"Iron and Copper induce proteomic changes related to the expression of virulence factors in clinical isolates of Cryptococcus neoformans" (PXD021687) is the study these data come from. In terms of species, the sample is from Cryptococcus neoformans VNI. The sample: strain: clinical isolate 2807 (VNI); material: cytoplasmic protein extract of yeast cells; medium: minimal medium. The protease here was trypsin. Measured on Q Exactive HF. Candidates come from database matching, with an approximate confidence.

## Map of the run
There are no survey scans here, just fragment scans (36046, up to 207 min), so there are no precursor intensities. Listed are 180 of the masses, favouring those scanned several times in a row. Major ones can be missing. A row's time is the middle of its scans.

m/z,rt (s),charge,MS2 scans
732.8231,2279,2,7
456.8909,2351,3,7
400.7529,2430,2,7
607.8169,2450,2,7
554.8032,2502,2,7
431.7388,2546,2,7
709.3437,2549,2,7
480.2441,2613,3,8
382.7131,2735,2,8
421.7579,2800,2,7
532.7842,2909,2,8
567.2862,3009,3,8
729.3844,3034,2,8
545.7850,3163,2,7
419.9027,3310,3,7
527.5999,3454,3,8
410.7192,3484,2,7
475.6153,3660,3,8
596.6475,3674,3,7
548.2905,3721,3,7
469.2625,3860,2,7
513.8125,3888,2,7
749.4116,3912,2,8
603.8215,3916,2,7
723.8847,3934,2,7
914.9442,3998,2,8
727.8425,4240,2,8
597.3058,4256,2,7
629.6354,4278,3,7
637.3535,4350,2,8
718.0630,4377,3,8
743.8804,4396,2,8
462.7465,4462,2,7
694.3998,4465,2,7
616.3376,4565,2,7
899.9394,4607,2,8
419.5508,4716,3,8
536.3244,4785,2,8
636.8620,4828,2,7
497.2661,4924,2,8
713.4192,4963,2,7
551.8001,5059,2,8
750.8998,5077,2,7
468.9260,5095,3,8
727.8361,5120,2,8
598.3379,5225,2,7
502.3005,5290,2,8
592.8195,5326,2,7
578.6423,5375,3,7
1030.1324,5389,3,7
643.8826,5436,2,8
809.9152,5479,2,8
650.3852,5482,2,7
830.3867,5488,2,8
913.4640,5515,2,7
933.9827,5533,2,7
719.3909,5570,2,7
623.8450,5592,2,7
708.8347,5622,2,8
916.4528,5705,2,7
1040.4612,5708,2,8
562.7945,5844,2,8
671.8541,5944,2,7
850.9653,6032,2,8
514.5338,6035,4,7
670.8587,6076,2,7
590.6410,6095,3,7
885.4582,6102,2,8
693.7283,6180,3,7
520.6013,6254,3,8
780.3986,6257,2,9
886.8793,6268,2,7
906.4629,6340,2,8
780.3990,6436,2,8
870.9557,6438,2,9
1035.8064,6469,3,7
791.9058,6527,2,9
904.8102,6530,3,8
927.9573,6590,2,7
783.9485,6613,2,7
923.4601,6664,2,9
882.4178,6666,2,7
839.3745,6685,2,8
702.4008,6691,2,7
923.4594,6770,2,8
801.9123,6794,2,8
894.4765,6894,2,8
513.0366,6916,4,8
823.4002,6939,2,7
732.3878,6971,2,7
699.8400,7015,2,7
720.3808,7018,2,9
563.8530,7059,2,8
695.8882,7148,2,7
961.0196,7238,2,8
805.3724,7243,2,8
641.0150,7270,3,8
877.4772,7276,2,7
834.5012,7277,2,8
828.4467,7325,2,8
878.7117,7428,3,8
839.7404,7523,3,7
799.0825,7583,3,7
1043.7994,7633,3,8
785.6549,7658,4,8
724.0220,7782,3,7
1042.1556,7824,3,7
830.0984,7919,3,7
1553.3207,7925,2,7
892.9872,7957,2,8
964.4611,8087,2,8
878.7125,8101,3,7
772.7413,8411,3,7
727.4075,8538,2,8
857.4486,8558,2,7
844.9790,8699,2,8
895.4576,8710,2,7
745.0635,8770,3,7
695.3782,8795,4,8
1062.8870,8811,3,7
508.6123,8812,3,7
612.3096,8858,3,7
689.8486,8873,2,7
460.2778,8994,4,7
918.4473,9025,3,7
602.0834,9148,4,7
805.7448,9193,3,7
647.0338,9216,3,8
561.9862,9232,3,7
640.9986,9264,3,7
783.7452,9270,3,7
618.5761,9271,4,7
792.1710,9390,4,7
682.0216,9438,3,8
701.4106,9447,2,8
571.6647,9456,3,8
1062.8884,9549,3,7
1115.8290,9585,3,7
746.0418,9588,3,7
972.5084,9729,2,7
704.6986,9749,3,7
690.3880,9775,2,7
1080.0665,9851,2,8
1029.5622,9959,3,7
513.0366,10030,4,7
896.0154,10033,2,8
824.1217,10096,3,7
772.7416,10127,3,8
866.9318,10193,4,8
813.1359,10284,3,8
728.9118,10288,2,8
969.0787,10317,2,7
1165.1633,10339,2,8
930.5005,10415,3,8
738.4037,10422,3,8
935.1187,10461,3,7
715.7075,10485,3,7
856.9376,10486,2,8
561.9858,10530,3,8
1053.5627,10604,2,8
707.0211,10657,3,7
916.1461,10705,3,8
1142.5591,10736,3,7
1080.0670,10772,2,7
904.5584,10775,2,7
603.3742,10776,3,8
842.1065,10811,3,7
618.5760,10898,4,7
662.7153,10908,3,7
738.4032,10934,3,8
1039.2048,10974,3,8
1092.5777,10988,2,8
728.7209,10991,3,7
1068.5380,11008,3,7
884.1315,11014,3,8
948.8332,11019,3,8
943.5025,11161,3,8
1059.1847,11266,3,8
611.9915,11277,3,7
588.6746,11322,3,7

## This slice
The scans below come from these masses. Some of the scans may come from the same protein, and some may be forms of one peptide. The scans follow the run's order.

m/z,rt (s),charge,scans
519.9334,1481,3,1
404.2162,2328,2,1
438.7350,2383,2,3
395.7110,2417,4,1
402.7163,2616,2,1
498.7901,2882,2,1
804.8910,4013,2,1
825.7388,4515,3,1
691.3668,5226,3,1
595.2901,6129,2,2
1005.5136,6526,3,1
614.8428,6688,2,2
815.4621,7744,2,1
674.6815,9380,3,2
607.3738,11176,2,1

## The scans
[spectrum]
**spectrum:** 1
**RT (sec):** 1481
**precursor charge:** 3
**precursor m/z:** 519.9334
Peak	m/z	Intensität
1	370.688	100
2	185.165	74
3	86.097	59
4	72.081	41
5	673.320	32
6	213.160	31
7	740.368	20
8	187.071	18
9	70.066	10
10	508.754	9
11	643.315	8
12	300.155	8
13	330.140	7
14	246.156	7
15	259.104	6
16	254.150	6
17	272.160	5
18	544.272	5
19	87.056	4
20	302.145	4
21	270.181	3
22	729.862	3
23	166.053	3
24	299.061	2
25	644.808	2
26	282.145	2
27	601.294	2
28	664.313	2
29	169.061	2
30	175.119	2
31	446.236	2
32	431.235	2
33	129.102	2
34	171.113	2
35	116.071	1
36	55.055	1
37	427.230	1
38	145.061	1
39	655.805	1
Candidate peptides:
1. VLGSNAPESEKAEAR | 99%
From: ATP synthase subunit delta, mitochondrial (CNAG_06767, J9VG09)
Annotated peaks:
immonium P 70.066
immonium V 72.081
immonium L/I 86.097
immonium N 87.056
int. GS 145.061
int. LG 171.113
y(1) 175.119
a(2) 185.165
b(2) 213.160
y(2) 246.156
int. GSN 259.104
b(3) 270.181
int. GSNA 330.140
y(4) 446.236
y(9)^2 508.754
y(10)^2 544.272
y(11)^2 601.294
y(12)^2 644.808
y(13)-H2O^2 664.313
y(13)^2 673.320
y(14)^2 729.862
Further peaks fit a co-eluting peptide: EGIPPDQQR (2+, m/z 520.26): b(2) 187.071, b(3) 300.155, y(3) 431.235, y(5) 643.315, y(6) 740.368

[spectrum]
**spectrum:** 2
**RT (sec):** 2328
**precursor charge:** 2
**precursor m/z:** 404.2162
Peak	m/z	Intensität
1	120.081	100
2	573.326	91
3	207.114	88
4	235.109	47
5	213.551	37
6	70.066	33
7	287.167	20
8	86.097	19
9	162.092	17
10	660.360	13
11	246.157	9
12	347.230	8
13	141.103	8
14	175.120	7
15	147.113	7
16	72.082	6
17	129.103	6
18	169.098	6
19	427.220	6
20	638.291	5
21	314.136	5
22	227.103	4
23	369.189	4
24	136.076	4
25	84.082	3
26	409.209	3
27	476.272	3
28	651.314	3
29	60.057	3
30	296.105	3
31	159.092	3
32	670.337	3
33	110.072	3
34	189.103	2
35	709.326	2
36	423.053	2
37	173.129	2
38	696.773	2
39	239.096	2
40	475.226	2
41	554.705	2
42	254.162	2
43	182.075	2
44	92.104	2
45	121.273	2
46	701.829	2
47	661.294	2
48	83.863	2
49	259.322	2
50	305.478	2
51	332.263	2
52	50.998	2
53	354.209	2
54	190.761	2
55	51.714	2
Candidate peptides:
1. FSPESIK | 95%
From: ATP synthase subunit delta, mitochondrial (CNAG_06767, J9VG09)
Annotated peaks:
immonium P 70.066
immonium K-NH3 84.082
immonium L/I 86.097
immonium F 120.081
y(1)-H2O 129.103
y(1) 147.113
a(2) 207.114
int. PE 227.103
b(2) 235.109
y(5)^2 287.167
int. SPE 314.136
y(3) 347.230
int. PESI 427.220
y(4) 476.272
y(5) 573.326
y(6) 660.360

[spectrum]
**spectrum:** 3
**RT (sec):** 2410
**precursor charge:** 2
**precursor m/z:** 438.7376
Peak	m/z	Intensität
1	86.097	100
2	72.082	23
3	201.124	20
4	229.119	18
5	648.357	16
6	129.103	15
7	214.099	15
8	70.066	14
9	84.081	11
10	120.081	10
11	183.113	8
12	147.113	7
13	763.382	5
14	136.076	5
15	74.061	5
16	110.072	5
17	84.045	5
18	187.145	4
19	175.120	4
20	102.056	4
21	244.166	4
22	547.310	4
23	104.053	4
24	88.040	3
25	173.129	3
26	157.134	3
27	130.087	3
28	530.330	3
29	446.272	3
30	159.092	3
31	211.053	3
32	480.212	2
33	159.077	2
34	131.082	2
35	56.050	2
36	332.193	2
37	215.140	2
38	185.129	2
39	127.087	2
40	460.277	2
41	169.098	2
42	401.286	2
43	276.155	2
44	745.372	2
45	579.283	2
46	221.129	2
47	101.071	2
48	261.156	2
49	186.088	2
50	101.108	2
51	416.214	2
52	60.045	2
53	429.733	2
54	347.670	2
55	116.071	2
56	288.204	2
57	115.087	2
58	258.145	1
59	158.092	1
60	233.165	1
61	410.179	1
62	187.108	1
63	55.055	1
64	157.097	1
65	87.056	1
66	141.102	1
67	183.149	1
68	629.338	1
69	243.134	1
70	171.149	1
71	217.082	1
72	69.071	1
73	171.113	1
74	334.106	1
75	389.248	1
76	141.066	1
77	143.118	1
Candidate peptides: unknown

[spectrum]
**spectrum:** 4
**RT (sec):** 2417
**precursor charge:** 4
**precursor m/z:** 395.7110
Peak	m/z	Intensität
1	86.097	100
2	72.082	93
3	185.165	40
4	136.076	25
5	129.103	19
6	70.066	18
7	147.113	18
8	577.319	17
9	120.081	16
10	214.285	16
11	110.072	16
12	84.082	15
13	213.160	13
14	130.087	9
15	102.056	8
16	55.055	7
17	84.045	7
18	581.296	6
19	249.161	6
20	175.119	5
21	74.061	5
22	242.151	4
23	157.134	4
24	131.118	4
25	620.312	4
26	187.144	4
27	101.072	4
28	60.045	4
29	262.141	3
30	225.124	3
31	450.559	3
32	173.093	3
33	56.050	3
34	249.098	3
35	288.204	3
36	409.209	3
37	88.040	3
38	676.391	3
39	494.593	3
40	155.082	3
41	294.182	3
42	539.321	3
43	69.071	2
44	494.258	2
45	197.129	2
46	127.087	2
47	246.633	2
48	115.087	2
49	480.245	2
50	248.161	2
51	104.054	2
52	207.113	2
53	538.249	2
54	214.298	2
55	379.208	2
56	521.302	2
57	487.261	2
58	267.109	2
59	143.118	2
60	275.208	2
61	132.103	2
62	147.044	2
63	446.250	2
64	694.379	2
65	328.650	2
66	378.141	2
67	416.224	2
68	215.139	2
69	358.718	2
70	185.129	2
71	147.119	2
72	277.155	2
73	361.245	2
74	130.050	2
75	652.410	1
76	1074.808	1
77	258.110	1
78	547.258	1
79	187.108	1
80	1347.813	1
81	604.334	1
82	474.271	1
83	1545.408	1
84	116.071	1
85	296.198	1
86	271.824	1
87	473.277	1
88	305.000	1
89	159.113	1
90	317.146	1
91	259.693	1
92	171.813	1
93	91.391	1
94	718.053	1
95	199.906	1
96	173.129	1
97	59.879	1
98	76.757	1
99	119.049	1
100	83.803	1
Candidate peptides:
1. VIQHEAAHLTAFDK | 99%
From: FAD dependent oxidoreductase (CNAG_06554, J9VT89)
Annotated peaks:
immonium V 72.082
y(1)^2 74.061
immonium E-H2O 84.045
immonium K-NH3 84.082
immonium L/I 86.097
immonium D 88.040
immonium Q 101.072
immonium E 102.056
immonium H 110.072
immonium F 120.081
y(1)-H2O 129.103
y(1)-NH3 130.087
y(1) 147.113
int. TA-H2O 155.082
int. TA 173.093
a(2) 185.165
int. LT-CO 187.144
int. LT-H2O 197.129
b(2) 213.160
int. LT 215.139
int. IQ 242.151
int. HE-H2O 249.098
y(2) 262.141
int. HE 267.109
int. IQH 379.208
y(3) 409.209
y(7)^2 416.224
y(4) 480.245
y(9)^2 487.261
y(13)^3 494.258
y(13)^3 13C 494.593
y(5) 581.296
y(11)^2 620.312
y(6) 694.379

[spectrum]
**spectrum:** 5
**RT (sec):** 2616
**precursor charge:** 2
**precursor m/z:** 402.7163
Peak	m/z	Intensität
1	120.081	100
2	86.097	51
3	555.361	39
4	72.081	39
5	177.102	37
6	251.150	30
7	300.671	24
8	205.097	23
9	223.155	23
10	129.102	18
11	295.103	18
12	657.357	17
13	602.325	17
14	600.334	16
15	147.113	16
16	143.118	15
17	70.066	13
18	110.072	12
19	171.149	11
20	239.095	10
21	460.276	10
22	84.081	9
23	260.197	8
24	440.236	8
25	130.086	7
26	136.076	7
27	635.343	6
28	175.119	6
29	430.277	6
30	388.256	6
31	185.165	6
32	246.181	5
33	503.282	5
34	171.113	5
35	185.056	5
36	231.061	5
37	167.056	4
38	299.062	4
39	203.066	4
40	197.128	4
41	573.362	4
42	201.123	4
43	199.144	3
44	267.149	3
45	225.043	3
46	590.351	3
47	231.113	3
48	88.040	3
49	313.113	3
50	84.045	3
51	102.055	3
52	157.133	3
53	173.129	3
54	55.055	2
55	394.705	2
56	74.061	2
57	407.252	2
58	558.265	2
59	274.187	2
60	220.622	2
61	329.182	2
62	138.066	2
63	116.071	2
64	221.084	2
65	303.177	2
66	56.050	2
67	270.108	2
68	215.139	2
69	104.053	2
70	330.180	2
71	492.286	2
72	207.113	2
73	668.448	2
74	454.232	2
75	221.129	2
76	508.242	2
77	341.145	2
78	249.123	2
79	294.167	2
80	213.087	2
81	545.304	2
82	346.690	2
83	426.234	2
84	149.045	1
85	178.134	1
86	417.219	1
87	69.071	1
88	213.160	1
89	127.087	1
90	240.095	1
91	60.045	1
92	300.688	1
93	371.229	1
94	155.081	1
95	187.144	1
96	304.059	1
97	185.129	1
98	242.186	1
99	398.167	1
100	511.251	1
Candidate peptides:
1. FGPDGALK | 99%
From: FAD dependent oxidoreductase (CNAG_06554, J9VT89)
Annotated peaks:
immonium P 70.066
immonium K-NH3 84.081
immonium L/I 86.097
immonium D 88.040
immonium F 120.081
int. GP-CO 127.087
y(1)-H2O 129.102
y(1)-NH3 130.086
y(1) 147.113
int. GP 155.081
int. AL-CO 157.133
a(2) 177.102
int. AL 185.129
b(2) 205.097
int. PD 213.087
y(2)-H2O 242.186
y(2) 260.197
int. GPD 270.108
y(6)^2 300.671
y(7)^2 329.182
int. PDGA 341.145
y(4)-NH3 371.229
y(4) 388.256
int. PDGAL 454.232
y(5) 503.282
y(6) 600.334
y(7) 657.357

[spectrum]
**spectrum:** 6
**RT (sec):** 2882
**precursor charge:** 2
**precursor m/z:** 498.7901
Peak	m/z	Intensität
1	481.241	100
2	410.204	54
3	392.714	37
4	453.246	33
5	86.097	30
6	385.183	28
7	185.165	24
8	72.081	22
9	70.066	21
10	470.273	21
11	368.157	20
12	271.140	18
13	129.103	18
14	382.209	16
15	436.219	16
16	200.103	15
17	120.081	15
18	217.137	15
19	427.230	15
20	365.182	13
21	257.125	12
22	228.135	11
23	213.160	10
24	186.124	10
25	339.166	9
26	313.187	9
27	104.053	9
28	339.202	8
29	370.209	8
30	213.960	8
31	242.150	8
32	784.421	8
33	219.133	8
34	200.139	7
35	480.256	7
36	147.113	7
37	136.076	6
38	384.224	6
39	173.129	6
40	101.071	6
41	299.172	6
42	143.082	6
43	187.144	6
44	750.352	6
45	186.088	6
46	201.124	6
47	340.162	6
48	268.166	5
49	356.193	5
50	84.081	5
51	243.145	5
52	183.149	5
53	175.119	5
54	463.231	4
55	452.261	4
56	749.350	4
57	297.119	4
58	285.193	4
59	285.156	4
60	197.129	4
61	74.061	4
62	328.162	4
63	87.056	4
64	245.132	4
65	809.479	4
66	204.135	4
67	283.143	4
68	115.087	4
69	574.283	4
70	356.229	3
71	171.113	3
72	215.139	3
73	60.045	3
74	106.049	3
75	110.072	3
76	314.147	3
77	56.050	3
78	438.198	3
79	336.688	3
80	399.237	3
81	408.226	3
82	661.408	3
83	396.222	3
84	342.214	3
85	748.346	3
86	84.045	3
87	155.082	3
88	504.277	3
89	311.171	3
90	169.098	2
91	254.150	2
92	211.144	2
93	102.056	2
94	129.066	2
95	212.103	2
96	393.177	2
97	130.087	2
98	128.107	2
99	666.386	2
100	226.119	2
Candidate peptides:
1. VLPIDNPTK | 80%
2. something else | 20%
From: FAD dependent oxidoreductase (CNAG_06554, J9VT89), if the peptide is right
Annotated peaks:
immonium P 70.066
immonium V 72.081
immonium T 74.061
immonium K-NH3 84.081
immonium L/I 86.097
immonium N 87.056
y(1)-H2O 129.103
y(1)-NH3 130.087
y(1) 147.113
a(2) 185.165
b(2) 213.160
y(7)^2 392.714
y(5) 574.283
y(7) 784.421

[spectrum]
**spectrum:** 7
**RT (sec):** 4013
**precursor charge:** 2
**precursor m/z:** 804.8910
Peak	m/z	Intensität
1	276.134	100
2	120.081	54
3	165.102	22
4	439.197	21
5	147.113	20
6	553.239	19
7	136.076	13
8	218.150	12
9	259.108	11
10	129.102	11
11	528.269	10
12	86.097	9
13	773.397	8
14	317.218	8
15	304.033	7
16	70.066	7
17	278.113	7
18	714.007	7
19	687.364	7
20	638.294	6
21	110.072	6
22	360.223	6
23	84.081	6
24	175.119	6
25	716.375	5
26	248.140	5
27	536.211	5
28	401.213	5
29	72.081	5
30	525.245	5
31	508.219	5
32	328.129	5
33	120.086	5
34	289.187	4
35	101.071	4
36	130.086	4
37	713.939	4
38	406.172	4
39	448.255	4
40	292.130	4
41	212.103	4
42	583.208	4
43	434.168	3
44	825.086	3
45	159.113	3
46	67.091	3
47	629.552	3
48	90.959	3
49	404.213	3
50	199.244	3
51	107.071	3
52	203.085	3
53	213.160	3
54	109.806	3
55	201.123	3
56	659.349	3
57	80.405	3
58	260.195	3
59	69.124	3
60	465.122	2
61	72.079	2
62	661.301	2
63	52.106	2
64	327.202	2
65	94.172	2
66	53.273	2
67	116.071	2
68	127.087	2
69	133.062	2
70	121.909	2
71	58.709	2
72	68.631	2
Candidate peptides: no reliable match

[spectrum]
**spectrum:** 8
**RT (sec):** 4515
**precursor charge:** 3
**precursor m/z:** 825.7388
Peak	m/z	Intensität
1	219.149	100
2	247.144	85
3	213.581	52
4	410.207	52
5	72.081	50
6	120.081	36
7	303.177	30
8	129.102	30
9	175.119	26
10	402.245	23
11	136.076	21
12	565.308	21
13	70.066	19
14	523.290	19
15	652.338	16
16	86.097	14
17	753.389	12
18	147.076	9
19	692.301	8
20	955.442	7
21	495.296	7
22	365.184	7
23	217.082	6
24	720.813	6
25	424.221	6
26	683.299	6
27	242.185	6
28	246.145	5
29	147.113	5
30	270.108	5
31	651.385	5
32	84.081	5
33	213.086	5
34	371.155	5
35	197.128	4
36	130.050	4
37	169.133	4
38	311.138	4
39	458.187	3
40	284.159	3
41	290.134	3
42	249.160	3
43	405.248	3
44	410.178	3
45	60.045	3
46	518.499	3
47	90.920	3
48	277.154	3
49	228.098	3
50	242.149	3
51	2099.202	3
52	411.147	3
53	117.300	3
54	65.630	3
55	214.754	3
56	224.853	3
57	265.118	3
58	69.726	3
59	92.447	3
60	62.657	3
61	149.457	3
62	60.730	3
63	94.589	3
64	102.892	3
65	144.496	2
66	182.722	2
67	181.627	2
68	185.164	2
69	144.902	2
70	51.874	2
Candidate peptides:
1. VFYLKPVSTGPDSESDTSYVQR | 99%
From: Dethiobiotin synthase (CNAG_06739, J9VI45)
Annotated peaks:
immonium S 60.045
immonium P 70.066
immonium V 72.081
immonium K-NH3 84.081
immonium L/I 86.097
immonium F 120.081
immonium Y 136.076
int. PV-CO 169.133
y(1) 175.119
int. PV 197.128
int. PD 213.086
int. SE 217.082
a(2) 219.149
int. LK 242.185
b(2) 247.144
int. YL-CO 249.160
int. GPD 270.108
int. YL 277.154
int. PVS 284.159
y(2) 303.177
int. FY 311.138
int. TGPD 371.155
y(3) 402.245
int. YLK 405.248
b(3) 410.207
int. FYL 424.221
a(4) 495.296
b(4) 523.290
y(4) 565.308
b(5) 651.385
y(5) 652.338
y(12)-H2O^2 683.299
y(12)^2 692.301
y(13)^2 720.813
y(6) 753.389
y(8) 955.442

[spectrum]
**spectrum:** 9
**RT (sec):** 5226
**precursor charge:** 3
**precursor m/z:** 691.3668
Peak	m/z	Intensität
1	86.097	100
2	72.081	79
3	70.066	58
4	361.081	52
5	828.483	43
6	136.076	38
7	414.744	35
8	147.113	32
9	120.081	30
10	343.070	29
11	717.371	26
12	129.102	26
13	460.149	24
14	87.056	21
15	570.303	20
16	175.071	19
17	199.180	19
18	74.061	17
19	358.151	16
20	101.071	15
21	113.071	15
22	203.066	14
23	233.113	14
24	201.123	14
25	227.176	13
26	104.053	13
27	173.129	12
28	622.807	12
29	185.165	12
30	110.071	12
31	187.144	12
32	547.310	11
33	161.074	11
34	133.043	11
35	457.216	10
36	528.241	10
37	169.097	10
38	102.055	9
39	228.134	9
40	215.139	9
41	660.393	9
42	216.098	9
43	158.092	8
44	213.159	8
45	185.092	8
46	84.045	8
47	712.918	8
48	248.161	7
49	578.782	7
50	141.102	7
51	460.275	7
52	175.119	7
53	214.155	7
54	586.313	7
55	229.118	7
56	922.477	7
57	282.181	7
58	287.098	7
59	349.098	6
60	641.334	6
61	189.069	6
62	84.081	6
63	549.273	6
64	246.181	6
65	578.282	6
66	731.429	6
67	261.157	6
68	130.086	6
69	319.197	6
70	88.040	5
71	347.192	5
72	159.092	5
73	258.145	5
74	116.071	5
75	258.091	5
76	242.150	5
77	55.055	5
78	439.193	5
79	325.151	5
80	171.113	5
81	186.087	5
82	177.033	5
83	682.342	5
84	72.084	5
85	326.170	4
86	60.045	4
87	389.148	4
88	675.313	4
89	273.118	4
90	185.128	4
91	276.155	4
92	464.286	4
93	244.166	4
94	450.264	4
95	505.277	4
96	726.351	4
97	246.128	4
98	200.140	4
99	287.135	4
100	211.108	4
Candidate peptides:
1. YGHVLFPSGTNAPALSLAEK | 99%
From: Dethiobiotin synthase (CNAG_06739, J9VI45)
Annotated peaks:
immonium S 60.045
immonium P 70.066
immonium V 72.081
y(1)^2 74.061
immonium E-H2O 84.045
immonium K-NH3 84.081
immonium L/I 86.097
immonium N 87.056
immonium E 102.055
immonium H 110.071
immonium F 120.081
y(1)-H2O 129.102
y(1)-NH3 130.086
immonium Y 136.076
int. AP-CO 141.102
y(1) 147.113
int. NA-CO 158.092
int. AP 169.097
int. LS-CO 173.129
int. PS 185.092
int. AL 185.128
int. VL-CO 185.165
int. NA 186.087
int. LS 201.123
int. VL 213.159
int. TN 216.098
y(2)-H2O 258.145
int. GTN 273.118
y(2) 276.155
int. PAL 282.181
int. TNA 287.135
y(3) 347.192
b(3) 358.151
y(8)^2 414.744
y(9)^2 450.264
b(4) 457.216
y(4) 460.275
int. PSGTNA 528.241
y(5) 547.310
b(5) 570.303
b(11)-H2O^2 578.282
b(11)-H2O^2 13C 578.782
b(12)^2 622.807
y(6) 660.393
b(6) 717.371
y(7) 731.429
y(8) 828.483

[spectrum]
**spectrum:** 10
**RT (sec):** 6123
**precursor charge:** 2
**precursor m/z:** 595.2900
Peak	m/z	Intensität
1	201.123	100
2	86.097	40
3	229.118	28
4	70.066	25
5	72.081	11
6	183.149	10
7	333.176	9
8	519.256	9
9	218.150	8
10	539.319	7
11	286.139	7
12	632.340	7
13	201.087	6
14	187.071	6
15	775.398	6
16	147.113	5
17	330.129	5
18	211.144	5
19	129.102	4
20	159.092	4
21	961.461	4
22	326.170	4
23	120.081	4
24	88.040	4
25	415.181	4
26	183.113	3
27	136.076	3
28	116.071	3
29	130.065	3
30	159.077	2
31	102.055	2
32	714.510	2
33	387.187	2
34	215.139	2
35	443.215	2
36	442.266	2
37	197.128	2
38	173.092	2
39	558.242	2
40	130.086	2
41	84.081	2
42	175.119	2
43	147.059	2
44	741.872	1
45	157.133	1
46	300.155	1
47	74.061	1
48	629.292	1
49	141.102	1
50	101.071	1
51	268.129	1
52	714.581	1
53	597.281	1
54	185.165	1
Candidate peptides: no reliable match

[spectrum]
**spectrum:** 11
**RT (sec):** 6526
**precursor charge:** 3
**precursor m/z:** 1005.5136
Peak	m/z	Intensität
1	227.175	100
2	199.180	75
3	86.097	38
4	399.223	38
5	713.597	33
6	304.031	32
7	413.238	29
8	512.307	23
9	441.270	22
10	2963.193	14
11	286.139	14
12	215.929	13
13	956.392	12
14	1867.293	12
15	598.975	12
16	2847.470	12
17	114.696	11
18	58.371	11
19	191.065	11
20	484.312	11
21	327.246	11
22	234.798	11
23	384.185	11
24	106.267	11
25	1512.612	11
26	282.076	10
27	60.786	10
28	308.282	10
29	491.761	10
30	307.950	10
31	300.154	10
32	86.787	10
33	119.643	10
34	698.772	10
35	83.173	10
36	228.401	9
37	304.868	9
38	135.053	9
Candidate peptides: no reliable match

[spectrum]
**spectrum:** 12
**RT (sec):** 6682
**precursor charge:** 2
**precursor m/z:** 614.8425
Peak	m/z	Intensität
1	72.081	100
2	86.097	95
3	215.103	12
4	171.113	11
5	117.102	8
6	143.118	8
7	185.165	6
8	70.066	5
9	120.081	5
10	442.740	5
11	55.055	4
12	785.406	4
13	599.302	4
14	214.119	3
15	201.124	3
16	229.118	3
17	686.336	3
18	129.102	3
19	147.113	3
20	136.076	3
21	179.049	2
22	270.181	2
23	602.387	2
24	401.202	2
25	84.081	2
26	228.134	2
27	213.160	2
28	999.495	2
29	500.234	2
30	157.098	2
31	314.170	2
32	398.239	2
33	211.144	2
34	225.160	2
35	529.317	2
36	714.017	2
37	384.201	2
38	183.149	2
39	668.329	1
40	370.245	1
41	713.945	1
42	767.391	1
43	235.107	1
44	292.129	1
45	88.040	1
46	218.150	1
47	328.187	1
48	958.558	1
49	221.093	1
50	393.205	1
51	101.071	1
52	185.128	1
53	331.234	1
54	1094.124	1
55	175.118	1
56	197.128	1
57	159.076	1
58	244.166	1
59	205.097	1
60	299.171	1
Candidate peptides: unassigned
A peptide near this m/z would explain some peaks: GIVGADLASILAK (2+, m/z 614.37): y(1) 147.113, b(2) 171.113, y(2) 218.150, b(3) 270.181, y(3) 331.234, b(5) 398.239, y(6) 602.387, y(10) 958.558

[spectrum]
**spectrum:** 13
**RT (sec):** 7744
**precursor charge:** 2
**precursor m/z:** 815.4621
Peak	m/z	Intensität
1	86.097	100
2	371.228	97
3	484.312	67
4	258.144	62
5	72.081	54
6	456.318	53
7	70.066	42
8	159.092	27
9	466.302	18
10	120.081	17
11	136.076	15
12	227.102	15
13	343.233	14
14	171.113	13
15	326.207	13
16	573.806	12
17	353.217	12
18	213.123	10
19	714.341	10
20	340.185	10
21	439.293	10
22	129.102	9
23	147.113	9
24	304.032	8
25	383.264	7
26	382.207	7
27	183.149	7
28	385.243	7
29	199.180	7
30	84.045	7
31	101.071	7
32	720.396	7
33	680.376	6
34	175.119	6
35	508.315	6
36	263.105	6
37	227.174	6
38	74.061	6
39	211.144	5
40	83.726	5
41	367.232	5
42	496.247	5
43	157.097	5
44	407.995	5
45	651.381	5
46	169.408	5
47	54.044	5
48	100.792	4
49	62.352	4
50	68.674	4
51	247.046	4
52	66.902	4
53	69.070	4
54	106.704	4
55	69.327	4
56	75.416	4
Candidate peptides:
1. TGVLLPESLPDFLTK | 90%
From: Fe2OG dioxygenase domain-containing protein (CNAG_00968, J9VRD2)
Annotated peaks:
immonium P 70.066
immonium V 72.081
a(1) 74.061
immonium E-H2O 84.045
immonium L/I 86.097
immonium F 120.081
y(1)-H2O 129.102
y(1) 147.113
int. GV 157.097
int. LP-CO 183.149
int. LL-CO 199.180
int. LP 211.144
int. PE 227.102
int. LL 227.174
b(3) 258.144
int. DF 263.105
int. LPE 340.185
y(3)-H2O 343.233
b(4)-H2O 353.217
b(4) 371.228
int. GVLL 383.264
a(5) 456.318
b(5)-H2O 466.302
b(5) 484.312
y(4) 508.315
y(10)^2 573.806
y(6) 720.396

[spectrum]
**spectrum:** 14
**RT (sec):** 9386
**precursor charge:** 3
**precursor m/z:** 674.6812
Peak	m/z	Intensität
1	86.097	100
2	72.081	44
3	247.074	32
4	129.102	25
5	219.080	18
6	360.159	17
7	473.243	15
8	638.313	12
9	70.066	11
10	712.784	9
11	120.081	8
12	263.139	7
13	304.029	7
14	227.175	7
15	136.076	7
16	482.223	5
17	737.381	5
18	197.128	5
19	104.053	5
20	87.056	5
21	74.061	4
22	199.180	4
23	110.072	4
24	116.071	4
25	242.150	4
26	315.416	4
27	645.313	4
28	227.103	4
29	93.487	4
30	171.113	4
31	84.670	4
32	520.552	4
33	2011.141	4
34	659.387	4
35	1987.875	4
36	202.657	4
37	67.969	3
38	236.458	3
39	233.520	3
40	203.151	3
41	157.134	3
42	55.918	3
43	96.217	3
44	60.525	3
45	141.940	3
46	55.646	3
Candidate peptides: unassigned

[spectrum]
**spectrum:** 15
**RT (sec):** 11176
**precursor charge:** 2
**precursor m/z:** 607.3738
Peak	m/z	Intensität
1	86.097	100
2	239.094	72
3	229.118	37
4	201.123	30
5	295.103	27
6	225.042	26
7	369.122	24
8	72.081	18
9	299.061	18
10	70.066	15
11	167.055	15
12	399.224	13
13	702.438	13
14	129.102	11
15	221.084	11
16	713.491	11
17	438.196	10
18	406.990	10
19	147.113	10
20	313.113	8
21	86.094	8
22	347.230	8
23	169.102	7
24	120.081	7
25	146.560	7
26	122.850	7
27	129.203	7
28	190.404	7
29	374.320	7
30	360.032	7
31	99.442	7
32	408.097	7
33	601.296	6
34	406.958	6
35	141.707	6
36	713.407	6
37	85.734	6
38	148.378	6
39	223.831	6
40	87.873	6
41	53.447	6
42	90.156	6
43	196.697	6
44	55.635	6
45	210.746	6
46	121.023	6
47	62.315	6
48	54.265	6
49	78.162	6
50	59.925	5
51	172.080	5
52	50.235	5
Candidate peptides:
1. DLIGILELLSK | 99%
From: Arginase (CNAG_06272, J9VYK7)
Annotated peaks:
immonium L/I 86.097
y(1)-H2O 129.102
y(1) 147.113
a(2) 201.123
b(2) 229.118
y(3) 347.230
b(4) 399.224
y(6) 702.438

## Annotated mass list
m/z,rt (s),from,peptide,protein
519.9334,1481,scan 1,VLGSNAPESEKAEAR,"ATP synthase subunit delta, mitochondrial (J9VG09)"
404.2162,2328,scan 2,FSPESIK,"ATP synthase subunit delta, mitochondrial (J9VG09)"
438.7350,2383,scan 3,unassigned,-
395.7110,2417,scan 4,VIQHEAAHLTAFDK,FAD dependent oxidoreductase (J9VT89)
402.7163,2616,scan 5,FGPDGALK,FAD dependent oxidoreductase (J9VT89)
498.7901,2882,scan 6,VLPIDNPTK (uncertain),"FAD dependent oxidoreductase (J9VT89), if the peptide is right"
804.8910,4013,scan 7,unassigned,-
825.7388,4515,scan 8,VFYLKPVSTGPDSESDTSYVQR,Dethiobiotin synthase (J9VI45)
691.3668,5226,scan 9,YGHVLFPSGTNAPALSLAEK,Dethiobiotin synthase (J9VI45)
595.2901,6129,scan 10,unassigned,-
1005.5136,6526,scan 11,unassigned,-
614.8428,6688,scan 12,unassigned,-
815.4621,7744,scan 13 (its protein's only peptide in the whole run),TGVLLPESLPDFLTK,Fe2OG dioxygenase domain-containing protein (J9VRD2) (rests on one peptide)
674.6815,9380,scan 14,unassigned,-
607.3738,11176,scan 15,DLIGILELLSK,Arginase (J9VYK7)

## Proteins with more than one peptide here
- Scans 1 and 2: 2 peptides of ATP synthase subunit delta, mitochondrial (CNAG_06767, J9VG09). These scans cover residues 124-130 and 139-153 of its 168 residues.
- Scans 4 and 5: 2 peptides of FAD dependent oxidoreductase (CNAG_06554, J9VT89). These scans cover residues 99-120 of its 494 residues. Scan 6 may belong here too.
- Scans 8 and 9: 2 peptides of Dethiobiotin synthase (CNAG_06739, J9VI45). These scans cover residues 48-69 and 366-385 of its 847 residues.